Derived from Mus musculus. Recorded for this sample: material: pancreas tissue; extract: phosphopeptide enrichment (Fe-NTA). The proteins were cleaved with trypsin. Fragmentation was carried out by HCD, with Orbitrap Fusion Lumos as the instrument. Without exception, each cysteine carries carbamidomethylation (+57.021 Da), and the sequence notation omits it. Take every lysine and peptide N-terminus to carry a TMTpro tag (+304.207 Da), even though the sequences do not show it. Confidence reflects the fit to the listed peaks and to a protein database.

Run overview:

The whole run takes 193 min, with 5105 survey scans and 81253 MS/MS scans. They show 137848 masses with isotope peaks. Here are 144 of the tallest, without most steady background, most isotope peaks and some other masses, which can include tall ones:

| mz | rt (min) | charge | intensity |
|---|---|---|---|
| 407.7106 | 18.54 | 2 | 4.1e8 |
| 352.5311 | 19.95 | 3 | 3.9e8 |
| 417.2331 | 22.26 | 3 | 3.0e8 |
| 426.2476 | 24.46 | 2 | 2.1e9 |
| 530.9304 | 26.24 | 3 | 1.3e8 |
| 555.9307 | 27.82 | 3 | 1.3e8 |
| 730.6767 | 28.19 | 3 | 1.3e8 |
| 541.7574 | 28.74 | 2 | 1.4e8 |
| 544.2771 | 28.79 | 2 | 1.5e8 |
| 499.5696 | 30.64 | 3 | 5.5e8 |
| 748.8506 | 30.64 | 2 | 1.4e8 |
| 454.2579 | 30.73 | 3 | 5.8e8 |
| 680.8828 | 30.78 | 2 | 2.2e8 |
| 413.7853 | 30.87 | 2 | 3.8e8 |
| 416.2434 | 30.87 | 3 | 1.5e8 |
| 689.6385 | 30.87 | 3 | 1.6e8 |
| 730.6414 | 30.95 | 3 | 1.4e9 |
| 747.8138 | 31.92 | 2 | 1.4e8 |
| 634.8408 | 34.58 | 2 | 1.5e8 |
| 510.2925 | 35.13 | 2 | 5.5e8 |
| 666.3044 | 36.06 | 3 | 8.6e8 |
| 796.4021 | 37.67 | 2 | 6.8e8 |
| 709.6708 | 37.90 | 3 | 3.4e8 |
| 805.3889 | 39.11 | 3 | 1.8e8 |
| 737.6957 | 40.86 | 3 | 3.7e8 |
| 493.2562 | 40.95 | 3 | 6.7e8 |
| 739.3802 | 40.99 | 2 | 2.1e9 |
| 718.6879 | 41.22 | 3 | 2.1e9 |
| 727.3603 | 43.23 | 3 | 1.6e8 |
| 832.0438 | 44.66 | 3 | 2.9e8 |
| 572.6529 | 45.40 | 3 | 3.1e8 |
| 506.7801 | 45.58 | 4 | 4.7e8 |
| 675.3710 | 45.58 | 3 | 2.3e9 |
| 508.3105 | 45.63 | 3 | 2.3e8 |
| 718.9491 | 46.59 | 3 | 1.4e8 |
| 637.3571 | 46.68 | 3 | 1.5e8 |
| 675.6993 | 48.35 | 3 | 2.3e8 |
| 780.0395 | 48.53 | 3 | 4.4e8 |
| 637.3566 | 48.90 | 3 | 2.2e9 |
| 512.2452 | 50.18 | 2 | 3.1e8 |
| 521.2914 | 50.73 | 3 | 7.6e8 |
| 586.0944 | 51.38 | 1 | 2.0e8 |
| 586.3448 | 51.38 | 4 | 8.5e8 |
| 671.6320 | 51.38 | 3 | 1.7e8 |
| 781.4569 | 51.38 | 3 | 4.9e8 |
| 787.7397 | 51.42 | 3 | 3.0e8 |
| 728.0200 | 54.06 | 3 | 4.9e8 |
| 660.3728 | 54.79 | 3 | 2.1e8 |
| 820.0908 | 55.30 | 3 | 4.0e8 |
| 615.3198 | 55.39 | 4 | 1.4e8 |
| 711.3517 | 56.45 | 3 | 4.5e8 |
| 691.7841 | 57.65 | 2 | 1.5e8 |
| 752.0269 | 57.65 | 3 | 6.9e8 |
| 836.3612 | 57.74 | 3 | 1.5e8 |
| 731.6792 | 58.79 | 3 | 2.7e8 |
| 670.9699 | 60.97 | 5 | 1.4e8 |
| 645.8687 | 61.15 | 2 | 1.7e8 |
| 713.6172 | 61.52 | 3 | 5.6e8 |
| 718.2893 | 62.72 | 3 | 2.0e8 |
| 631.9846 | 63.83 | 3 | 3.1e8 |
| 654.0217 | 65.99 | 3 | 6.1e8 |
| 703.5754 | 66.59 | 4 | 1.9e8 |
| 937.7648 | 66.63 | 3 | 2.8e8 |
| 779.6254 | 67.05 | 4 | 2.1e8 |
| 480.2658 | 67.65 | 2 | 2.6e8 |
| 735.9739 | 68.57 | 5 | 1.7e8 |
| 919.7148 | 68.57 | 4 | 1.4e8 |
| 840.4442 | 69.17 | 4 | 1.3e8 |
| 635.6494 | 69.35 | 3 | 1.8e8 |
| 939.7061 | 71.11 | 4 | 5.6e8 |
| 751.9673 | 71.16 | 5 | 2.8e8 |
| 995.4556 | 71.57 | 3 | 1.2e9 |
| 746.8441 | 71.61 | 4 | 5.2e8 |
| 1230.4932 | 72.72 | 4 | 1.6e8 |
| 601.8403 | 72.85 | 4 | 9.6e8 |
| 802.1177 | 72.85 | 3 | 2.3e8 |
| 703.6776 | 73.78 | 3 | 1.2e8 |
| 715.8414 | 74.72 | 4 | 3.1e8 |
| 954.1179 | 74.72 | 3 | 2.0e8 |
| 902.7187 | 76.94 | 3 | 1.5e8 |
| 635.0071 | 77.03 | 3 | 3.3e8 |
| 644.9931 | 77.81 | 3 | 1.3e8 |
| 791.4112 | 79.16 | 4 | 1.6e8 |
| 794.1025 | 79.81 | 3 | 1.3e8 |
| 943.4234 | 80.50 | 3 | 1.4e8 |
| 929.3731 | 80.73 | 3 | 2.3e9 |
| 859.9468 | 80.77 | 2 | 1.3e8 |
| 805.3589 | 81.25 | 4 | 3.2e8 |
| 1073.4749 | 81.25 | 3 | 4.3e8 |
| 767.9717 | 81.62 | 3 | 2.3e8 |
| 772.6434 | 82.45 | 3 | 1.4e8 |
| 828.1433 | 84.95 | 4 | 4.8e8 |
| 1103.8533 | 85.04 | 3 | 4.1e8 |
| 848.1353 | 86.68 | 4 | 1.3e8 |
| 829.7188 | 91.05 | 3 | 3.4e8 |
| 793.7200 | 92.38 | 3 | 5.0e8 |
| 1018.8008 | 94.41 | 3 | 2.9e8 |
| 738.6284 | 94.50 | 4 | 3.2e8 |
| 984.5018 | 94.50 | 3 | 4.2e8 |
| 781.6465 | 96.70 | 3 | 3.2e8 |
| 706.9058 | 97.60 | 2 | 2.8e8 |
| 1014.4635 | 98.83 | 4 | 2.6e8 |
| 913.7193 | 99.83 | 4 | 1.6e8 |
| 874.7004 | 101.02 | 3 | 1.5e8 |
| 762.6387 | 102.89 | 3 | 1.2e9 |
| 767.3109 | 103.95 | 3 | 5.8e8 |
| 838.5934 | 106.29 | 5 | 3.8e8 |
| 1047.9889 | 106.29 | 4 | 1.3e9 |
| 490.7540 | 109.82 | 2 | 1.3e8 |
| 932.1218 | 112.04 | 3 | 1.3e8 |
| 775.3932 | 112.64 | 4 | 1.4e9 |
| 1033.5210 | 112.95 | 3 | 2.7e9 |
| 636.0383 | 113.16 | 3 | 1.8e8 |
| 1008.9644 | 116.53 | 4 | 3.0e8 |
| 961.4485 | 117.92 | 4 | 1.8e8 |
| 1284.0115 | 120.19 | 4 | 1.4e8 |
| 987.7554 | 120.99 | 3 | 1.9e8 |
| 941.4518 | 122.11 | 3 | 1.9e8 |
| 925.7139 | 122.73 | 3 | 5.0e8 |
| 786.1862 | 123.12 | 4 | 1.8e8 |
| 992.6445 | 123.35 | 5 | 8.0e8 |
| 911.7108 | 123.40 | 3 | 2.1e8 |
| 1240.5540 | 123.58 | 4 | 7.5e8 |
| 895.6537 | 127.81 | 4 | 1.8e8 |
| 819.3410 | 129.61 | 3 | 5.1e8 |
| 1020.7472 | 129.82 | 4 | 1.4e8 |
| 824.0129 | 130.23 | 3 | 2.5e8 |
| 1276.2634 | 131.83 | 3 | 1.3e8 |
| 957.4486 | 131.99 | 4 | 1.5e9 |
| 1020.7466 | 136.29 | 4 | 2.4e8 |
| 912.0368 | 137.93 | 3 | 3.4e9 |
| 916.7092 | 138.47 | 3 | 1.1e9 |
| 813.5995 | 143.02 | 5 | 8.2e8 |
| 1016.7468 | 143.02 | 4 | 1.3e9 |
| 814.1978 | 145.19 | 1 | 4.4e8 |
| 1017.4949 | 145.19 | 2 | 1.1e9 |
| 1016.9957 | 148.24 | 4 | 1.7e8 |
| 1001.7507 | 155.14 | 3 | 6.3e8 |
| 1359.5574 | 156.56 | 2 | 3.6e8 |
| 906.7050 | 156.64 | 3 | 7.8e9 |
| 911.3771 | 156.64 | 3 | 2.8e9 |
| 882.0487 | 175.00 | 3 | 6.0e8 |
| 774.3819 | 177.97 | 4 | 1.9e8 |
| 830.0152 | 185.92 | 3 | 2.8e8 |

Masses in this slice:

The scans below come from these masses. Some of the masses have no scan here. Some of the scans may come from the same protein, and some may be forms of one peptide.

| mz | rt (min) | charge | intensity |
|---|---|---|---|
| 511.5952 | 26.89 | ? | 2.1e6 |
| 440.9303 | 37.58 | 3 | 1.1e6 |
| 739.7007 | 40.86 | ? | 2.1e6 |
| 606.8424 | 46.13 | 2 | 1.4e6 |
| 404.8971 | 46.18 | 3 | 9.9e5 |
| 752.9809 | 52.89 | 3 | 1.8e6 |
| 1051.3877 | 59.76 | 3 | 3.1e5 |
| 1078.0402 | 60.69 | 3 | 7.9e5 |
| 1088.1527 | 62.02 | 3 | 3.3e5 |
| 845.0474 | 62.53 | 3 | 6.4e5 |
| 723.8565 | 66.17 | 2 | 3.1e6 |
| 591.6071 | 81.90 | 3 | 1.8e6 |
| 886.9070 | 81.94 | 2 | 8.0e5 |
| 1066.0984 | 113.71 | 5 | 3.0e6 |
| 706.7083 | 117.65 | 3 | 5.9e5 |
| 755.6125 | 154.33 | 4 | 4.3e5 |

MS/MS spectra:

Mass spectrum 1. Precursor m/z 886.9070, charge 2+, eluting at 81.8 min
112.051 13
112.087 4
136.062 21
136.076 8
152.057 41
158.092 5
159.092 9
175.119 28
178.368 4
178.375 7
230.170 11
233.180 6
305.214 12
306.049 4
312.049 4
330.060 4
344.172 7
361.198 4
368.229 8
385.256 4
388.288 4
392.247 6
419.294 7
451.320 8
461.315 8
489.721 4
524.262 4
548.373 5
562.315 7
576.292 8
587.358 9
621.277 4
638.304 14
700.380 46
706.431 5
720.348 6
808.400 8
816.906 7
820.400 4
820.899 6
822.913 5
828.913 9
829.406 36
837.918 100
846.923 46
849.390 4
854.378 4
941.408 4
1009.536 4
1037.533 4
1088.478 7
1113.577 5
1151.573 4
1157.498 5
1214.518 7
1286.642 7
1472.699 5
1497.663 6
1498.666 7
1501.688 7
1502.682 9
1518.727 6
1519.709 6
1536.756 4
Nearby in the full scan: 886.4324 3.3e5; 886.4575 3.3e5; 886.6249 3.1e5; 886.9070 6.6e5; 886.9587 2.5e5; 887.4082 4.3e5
Interpreted peaks: y1+ +R (175.12), y2+ +W (361.20), y3+ +Y (524.26), y4+ +N (638.30), y6+ +SE (854.38), y7+ +S (941.41), y8+ +F (1088.48), b1+ +R (461.32), y1-NH3+ (158.09), y2-NH3+ (344.17), y4-NH3+ (621.28), y9-H3PO4+ (1157.50), y10-H3PO4+ (1214.52), b3-H3PO4+ (587.36), b7-H3PO4+ (1037.53), b8-H3PO4+ (1151.57), b8-H3PO4++ (576.29), p-H3PO4++ (837.92), Imm-R-NH3 (112.09), Imm-Y (136.08), Imm-W (159.09), cleaved tag (305.21)
Shortlist:
1) RGS[Phospho]FSSENYWR (prob. 0.99)
Protein: RNA demethylase ALKBH5 (Alkbh5, Q3TSG4)

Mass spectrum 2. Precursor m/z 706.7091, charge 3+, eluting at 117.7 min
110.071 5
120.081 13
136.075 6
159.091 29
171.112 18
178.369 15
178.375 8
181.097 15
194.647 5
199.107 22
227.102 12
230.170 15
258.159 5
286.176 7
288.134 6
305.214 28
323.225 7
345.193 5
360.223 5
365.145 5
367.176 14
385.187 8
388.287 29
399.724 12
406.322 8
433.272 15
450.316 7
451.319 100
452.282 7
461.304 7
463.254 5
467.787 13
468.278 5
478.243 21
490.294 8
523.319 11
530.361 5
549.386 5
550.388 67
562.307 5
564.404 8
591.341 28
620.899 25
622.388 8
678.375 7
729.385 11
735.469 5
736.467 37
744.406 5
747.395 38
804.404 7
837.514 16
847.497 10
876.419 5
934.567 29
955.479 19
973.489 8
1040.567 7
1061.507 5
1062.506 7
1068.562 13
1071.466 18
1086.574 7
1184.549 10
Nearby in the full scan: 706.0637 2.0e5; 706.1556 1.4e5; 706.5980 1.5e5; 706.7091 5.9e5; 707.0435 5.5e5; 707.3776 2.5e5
Interpreted peaks: y1+ +K (451.32), y2+ +V (550.39), y3+ +W (736.47), y4+ +T (837.51), y5+ +P (934.57), y5++ (467.79), b1+ +Q (433.27), b2+ +G (490.29), b3+ +T (591.34), b4+ +S (678.38), b7+ +S[Phospho]PE (1071.47), b8+ +L (1184.55), y3-NH3++ (360.22), b5-H3PO4+ (747.40), b7-H3PO4+ (973.49), b8-H3PO4+ (1086.57), internal-PT-CO (171.11), internal-PT-H2O (181.10), internal-PT (199.11), internal-PE (227.10), internal-TW (288.13), internal-PTW-H2O (367.18), internal-PTW (385.19), Imm-W (159.09), cleaved tag (305.21)
Shortlist:
1) QGTSS[Phospho]PELPTWVK (prob. 0.95)
Protein: Paralemmin-3 (Palm3, A2TJV2)

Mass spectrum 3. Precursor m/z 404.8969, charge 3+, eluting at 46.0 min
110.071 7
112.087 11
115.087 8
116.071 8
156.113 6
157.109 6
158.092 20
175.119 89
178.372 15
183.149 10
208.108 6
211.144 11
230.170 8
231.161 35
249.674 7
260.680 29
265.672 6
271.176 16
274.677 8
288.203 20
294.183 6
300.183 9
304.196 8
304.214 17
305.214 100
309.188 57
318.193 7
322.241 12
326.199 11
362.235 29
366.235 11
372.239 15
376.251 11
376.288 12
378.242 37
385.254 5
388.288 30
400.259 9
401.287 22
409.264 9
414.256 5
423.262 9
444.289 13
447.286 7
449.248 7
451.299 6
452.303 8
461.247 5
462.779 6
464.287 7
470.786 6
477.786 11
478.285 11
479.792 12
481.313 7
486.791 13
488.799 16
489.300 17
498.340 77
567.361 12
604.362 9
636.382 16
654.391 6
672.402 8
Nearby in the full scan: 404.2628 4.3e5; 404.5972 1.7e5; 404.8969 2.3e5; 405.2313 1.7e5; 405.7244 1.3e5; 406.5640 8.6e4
Interpreted peaks: y1+ +R (175.12), y2+ +L (288.20), y3+ +L (401.29), y4+ +P (498.34), y4++ (249.67), b1++ +R (231.16), b2++ +S (274.68), y1-H2O+ (157.11), y1-NH3+ (158.09), y2-NH3+ (271.18), y4-NH3+ (481.31), y5-H3PO4+ (567.36), y6-H3PO4+ (654.39), b2-H2O++ (265.67), b3-H3PO4++ (309.19), b5-H3PO4++ (414.26), p-H3PO4+++ (372.24), Imm-R-NH3 (112.09), cleaved tag (305.21)
Shortlist:
1) RSS[Phospho]PLLR (prob. 0.95)
2) RS[Phospho]SPLLR (prob. 0.05)
Protein: Probable ribonuclease ZC3H12D (Zc3h12d, Q8BIY3) (or a close relative)

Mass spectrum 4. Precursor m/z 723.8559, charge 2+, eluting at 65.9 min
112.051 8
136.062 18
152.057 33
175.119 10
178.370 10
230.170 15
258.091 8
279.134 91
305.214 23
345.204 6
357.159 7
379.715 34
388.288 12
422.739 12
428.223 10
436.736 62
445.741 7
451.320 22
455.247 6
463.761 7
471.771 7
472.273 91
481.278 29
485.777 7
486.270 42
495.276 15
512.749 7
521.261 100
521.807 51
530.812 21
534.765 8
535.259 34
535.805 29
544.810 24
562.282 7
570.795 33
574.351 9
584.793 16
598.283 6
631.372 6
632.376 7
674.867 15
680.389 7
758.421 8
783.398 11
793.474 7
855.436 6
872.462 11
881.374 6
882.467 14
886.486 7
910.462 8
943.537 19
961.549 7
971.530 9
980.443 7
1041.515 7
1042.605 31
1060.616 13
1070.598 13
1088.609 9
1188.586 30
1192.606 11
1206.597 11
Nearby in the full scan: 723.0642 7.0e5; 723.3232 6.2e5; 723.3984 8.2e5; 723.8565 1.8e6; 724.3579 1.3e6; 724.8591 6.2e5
Interpreted peaks: y2+ +PY (279.13), b6++ (535.26), b7++ +V (584.79), b4-H3PO4+ (758.42), b4-H3PO4++ (379.72), b5-H3PO4+ (872.46), b5-H3PO4++ (436.74), b6-H3PO4+ (971.53), b6-H3PO4++ (486.27), b7-H3PO4+ (1070.60), b7-H3PO4++ (535.81), p-H3PO4++ (674.87), cleaved tag (305.21)
Shortlist:
1) NRNS[Phospho]NVVPY (prob. 0.99)
Protein: Receptor-type tyrosine-protein phosphatase C (Ptprc, P06800)

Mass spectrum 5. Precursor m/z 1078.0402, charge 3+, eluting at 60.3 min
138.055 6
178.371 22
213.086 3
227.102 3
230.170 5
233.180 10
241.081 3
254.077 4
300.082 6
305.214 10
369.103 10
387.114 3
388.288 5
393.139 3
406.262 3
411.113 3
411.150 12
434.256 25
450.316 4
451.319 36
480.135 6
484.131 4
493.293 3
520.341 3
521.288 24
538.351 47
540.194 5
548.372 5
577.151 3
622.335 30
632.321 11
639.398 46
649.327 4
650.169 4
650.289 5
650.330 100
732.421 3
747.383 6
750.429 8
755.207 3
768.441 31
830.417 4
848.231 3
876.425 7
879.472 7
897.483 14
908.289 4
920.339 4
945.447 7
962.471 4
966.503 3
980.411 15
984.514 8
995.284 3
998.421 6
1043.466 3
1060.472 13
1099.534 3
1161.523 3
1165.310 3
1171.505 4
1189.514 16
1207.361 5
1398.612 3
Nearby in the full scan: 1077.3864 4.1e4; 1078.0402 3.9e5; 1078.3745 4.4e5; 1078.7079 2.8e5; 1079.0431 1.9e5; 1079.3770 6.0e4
Interpreted peaks: y1+ +K (451.32), y2+ +S (538.35), y3+ +T (639.40), y4+ +E (768.44), y5+ +E (897.48), y6+ +S (984.51), y7+ +D (1099.53), b1+ +E (434.26), b2+ +S (521.29), b3+ +E (650.33), b4+ +P (747.38), b5+ +E (876.43), y2-H2O+ (520.34), y4-H2O+ (750.43), y5-H2O+ (879.47), y6-H2O+ (966.50), y10-H3PO4+ (1398.61), b3-H2O+ (632.32), b6-H3PO4+ (945.45), b7-H3PO4+ (1060.47), b8-H3PO4+ (1189.51), a1+ (406.26), a2+ (493.29), a3+ (622.34), internal-EP (227.10), cleaved tag (305.21)
Shortlist:
1) ESEPES[Phospho]DES[Phospho]S[Phospho]DDDS[Phospho]DSEETSK (prob. 0.95)
Protein: Receptor-type tyrosine-protein phosphatase C (Ptprc, P06800)

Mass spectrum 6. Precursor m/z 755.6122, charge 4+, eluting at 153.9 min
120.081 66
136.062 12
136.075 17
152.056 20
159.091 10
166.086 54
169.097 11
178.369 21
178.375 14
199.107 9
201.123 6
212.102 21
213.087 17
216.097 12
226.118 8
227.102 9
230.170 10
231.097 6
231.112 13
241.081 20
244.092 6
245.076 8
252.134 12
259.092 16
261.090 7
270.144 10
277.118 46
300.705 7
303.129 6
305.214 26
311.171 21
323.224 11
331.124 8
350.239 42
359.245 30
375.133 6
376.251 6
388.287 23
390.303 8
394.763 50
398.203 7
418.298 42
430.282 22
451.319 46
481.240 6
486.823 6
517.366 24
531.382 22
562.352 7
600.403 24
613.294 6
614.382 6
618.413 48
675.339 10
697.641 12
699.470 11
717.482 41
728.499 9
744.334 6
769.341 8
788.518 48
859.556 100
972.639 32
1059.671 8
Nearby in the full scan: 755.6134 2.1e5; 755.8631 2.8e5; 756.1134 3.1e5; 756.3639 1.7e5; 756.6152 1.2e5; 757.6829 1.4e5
Interpreted peaks: y1+ +F (166.09), b1+ +I (418.30), b2+ +V (517.37), b3+ +T (618.41), b4+ +V (717.48), b5+ +A (788.52), b6+ +A (859.56), b7+ +I (972.64), b8+ +S (1059.67), y2-H2O+ (277.12), b3-H2O+ (600.40), b4-H2O+ (699.47), a1+ (390.30), internal-PA (169.10), internal-VT (201.12), internal-NP (212.10), internal-SQ (216.10), internal-EE-CO (231.10), internal-EE-H2O (241.08), internal-QD (244.09), internal-EE (259.09), internal-ME (261.09), internal-STN (303.13), internal-PNV (311.17), internal-SQD (331.12), internal-NME (375.13), internal-PNVS (398.20), internal-PNVSTN (613.29), Imm-F (120.08), cleaved tag (305.21)
Shortlist:
1) IVTVAAISQDSNPAT[Phospho]PNVSTNMEEF (prob. 0.35)
2) IVTVAAISQDSNPATPNVS[Phospho]TNMEEF (prob. 0.25)
3) IVTVAAISQDS[Phospho]NPATPNVSTNMEEF (prob. 0.15)
4) IVTVAAISQDSNPATPNVST[Phospho]NMEEF (prob. 0.10)
Protein: Transcription factor Sp4 (Sp4, Q62445)

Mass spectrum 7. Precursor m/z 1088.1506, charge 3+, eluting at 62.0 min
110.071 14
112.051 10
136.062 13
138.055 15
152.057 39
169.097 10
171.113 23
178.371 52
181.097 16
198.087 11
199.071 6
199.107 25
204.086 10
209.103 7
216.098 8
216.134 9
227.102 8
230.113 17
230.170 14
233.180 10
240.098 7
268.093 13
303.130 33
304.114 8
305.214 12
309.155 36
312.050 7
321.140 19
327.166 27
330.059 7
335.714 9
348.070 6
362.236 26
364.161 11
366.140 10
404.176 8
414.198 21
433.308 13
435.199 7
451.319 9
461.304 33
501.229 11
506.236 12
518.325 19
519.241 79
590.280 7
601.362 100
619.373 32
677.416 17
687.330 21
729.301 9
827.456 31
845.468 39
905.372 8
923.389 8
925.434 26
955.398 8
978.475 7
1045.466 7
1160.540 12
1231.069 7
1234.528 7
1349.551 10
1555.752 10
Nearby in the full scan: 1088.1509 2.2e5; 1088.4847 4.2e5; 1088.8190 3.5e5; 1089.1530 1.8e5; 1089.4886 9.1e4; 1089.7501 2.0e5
Interpreted peaks: y3+ +QSS (321.14), y5+ +PT (519.24), y6+ +A (590.28), y7+ +P (687.33), b1+ +G (362.24), b2+ +V (461.30), b3+ +G (518.33), b4+ +T (619.37), b6+ +PE (845.47), y3-H2O+ (303.13), y3-NH3+ (304.11), y4-H2O+ (404.18), y5-H2O+ (501.23), b4-H2O+ (601.36), b6-H2O+ (827.46), b13-H3PO4+ (1555.75), b21-H3PO4++ (1160.54), a2+ (433.31), internal-PA (169.10), internal-TP-CO (171.11), internal-TP-H2O (181.10), internal-QS-H2O (198.09), internal-TP (199.11), internal-HA (209.10), internal-QS (216.10), internal-PE (227.10), internal-TQ (230.11), internal-PTQ-H2O (309.16), internal-PTQ (327.17), internal-PEH (364.16), internal-PTQS (414.20), internal-PEHA (435.20), internal-PEHAA (506.24), Imm-H (110.07), cleaved tag (305.21)
Shortlist:
1) GVGTPEPT[Phospho]NSAEEPEHAAN[Deamidated]GSASPAPTQSS (prob. 0.85)
Protein: Receptor-type tyrosine-protein phosphatase C (Ptprc, P06800)

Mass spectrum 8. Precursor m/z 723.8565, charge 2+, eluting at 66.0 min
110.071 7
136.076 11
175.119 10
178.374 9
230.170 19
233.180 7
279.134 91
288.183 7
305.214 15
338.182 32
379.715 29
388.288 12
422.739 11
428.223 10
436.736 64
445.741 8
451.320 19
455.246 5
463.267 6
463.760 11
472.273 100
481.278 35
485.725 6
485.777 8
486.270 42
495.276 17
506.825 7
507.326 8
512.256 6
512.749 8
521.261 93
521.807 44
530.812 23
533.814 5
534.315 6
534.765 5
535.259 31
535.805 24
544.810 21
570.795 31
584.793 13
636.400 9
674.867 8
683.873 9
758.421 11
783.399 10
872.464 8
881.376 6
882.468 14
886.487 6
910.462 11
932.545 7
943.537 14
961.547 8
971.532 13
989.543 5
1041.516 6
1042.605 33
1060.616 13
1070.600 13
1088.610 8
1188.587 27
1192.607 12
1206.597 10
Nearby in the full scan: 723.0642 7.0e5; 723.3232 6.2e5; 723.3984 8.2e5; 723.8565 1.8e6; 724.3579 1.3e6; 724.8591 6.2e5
The same precursor as scan 4 and at about the same time. The peaks in common include scan 4's b6++, b7++ and y2+.
Interpreted peaks: y2+ +PY (279.13), b5++ (485.73), b6++ +V (535.26), b7++ +V (584.79), b4-H3PO4+ (758.42), b4-H3PO4++ (379.72), b5-H3PO4+ (872.46), b5-H3PO4++ (436.74), b6-H3PO4+ (971.53), b6-H3PO4++ (486.27), b7-H3PO4+ (1070.60), b7-H3PO4++ (535.81), p-H3PO4++ (674.87), Imm-Y (136.08), cleaved tag (305.21)
Shortlist:
1) NRNS[Phospho]NVVPY (prob. 0.99)
Protein: Receptor-type tyrosine-protein phosphatase C (Ptprc, P06800)

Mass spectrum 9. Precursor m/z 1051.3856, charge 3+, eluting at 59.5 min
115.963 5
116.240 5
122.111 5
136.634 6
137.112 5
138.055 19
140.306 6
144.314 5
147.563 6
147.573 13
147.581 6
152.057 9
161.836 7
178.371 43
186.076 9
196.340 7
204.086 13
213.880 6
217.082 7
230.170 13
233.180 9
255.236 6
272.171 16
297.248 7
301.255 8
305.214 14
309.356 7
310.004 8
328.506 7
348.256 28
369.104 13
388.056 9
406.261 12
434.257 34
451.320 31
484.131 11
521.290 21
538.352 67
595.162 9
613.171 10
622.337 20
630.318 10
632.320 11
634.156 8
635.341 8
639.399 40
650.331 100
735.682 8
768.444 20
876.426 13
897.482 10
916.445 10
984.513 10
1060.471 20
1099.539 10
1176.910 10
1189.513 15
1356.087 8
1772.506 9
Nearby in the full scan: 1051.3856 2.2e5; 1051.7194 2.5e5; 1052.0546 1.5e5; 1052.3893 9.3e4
Interpreted peaks: y1+ +K (451.32), y2+ +S (538.35), y3+ +T (639.40), y4+ +E (768.44), y5+ +E (897.48), y6+ +S (984.51), y7+ +D (1099.54), b1+ +E (434.26), b2+ +S (521.29), b3+ +E (650.33), b5+ +PE (876.43), b3-H2O+ (632.32), b7-H3PO4+ (1060.47), b8-H3PO4+ (1189.51), a1+ (406.26), a3+ (622.34), internal-SE (217.08), cleaved tag (305.21)
Shortlist:
1) ESEPES[Phospho]DESS[Phospho]DDDS[Phospho]DSEETSK (prob. 0.35)
2) ESEPES[Phospho]DES[Phospho]S[Phospho]DDDSDSEETSK (prob. 0.35)
3) ESEPES[Phospho]DES[Phospho]SDDDS[Phospho]DSEETSK (prob. 0.25)
Protein: Receptor-type tyrosine-protein phosphatase C (Ptprc, P06800)

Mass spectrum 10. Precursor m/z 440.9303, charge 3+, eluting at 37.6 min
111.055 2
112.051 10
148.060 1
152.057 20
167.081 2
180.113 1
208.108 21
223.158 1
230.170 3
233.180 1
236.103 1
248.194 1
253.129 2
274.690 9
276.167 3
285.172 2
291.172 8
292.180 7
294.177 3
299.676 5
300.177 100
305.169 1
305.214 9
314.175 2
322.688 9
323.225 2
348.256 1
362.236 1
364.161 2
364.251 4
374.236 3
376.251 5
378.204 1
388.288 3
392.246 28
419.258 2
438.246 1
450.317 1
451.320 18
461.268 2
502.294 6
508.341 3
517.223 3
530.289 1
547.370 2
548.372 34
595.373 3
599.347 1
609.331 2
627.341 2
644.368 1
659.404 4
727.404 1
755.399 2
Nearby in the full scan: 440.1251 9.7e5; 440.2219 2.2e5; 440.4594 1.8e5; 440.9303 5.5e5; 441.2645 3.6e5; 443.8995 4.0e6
Interpreted peaks: y1+ +K (451.32), y2+ +P (548.37), y2++ (274.69), b1+ +G (362.24), b4+ +PQG (644.37), y3-H2O+ (659.40), b4-NH3+ (627.34), b5-H2O+ (755.40), cleaved tag (305.21)
Shortlist:
1) GPQGEPK (prob. 0.95)
Protein: G protein regulated inducer of neurite outgrowth 2 (Gprin2, A0A2I3BRN2)

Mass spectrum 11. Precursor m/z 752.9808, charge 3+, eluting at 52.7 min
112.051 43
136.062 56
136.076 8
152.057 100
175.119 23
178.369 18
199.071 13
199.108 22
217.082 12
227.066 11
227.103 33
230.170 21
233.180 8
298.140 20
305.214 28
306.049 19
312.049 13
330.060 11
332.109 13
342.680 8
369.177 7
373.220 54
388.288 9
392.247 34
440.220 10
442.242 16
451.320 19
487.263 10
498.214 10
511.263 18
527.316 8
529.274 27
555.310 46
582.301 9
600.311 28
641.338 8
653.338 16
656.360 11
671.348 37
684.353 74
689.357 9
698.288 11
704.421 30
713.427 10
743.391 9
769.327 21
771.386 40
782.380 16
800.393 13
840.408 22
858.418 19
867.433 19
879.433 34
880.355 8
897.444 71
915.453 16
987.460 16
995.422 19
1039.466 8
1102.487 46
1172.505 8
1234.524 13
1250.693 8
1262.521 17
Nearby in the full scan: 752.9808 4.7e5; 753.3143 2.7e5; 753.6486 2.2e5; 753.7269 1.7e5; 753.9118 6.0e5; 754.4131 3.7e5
Interpreted peaks: y1+ +R (175.12), y3+ +PT (373.22), y6+ +ASS[Phospho] (698.29), y7+ +A (769.33), y9+ +PE (995.42), y9++ (498.21), b1+ +S (392.25), b2+ +Y (555.31), b3+ +E (684.35), b4+ +S (771.39), b5+ +S (858.42), b6+ +E (987.46), b7+ +D (1102.49), b8+ +C (1262.52), y4-H3PO4+ (442.24), y5-H3PO4+ (529.27), y6-H3PO4+ (600.31), y7-H3PO4+ (671.35), y8-H3PO4+ (800.39), y8-H2O+ (880.36), y9-H3PO4+ (897.44), y11-H3PO4+ (1172.51), b5-H2O+ (840.41), a2+ (527.32), a3+ (656.36), a4+ (743.39), a8+ (1234.52), internal-ES-H2O (199.07), internal-PT (199.11), internal-ES (217.08), internal-PE (227.10), internal-PEA (298.14), internal-SED (332.11), internal-PEAA (369.18), Imm-Y (136.08), cleaved tag (305.21)
Shortlist:
1) SYESSEDCPEAASS[Phospho]PTR (prob. 0.98)
Protein: RNA demethylase ALKBH5 (Alkbh5, Q3TSG4)

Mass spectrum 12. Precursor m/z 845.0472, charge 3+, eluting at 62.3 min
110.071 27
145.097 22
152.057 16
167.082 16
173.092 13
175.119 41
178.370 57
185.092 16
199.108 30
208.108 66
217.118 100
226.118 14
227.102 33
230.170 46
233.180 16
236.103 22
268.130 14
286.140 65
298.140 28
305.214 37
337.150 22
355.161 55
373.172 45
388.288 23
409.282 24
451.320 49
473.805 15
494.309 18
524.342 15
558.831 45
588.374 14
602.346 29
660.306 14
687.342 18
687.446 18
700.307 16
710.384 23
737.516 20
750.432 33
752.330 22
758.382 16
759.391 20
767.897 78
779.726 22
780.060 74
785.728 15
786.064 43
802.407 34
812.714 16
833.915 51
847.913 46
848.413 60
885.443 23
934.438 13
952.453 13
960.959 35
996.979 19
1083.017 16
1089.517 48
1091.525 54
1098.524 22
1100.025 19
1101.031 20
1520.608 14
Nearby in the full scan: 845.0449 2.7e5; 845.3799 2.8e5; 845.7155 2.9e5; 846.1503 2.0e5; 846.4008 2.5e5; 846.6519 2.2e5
Interpreted peaks: y2+ +PT (217.12), b1+ +K (737.52), b3++ +SY (494.31), b4++ +E (558.83), b5++ +S (602.35), b7++ +SE (710.38), b8++ +D (767.90), b9++ +C (847.91), b11++ +PE (960.96), y2-H2O+ (199.11), y3-H3PO4+ (286.14), y4-H3PO4+ (373.17), b8-NH3++ (759.39), b11-NH3++ (952.45), internal-PEA (298.14), cleaved tag (305.21), b9++ M+1 (848.41)
Shortlist:
1) KSYESSEDCPEAASS[Phospho]PT (prob. 0.90)
2) KSYESSEDCPEAAS[Phospho]SPT (prob. 0.05)
Protein: RNA demethylase ALKBH5 (Alkbh5, Q3TSG4)

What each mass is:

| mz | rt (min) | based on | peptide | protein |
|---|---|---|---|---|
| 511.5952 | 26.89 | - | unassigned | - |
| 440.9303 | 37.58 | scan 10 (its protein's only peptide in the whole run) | GPQGEPK | Gprin2 (rests on one peptide) |
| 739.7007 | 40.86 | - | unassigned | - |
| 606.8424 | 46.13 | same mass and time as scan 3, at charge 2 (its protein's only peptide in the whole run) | RSS[Phospho]PLLR (site uncertain) | Zc3h12d (or a close relative) (rests on one peptide) |
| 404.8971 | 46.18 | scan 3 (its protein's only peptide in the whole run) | RSS[Phospho]PLLR (site uncertain) | Zc3h12d (or a close relative) (rests on one peptide) |
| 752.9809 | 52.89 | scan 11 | SYESSEDCPEAASS[Phospho]PTR | Alkbh5 |
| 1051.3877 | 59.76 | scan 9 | ESEPES[Phospho]DESS[Phospho]DDDS[Phospho]DSEETSK (site uncertain) | Ptprc |
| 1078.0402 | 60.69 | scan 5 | ESEPES[Phospho]DES[Phospho]S[Phospho]DDDS[Phospho]DSEETSK | Ptprc |
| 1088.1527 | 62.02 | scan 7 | GVGTPEPT[Phospho]NSAEEPEHAAN[Deamidated]GSASPAPTQSS | Ptprc |
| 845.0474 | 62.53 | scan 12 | KSYESSEDCPEAASS[Phospho]PT (site uncertain) | Alkbh5 |
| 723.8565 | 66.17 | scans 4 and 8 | NRNS[Phospho]NVVPY | Ptprc |
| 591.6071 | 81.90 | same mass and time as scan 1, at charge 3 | RGS[Phospho]FSSENYWR | Alkbh5 |
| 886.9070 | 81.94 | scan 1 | RGS[Phospho]FSSENYWR | Alkbh5 |
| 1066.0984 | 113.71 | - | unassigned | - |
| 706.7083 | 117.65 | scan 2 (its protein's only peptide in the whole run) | QGTSS[Phospho]PELPTWVK | Palm3 (rests on one peptide) |
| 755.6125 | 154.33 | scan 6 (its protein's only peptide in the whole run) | IVTVAAISQDSNPAT[Phospho]PNVSTNMEEF (site uncertain) | Sp4 (rests on one peptide) |

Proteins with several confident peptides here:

- Scans 1, 11 and 12: 3 peptides of RNA demethylase ALKBH5 (Alkbh5, Q3TSG4). These scans cover residues 360-388 of its 395 residues.
- Scans 4, 5, 7, 8 and 9: 3 peptides of Receptor-type tyrosine-protein phosphatase C (Ptprc, P06800). These scans cover residues 961-969, 985-1005 and 1264-1293 of its 1293 residues.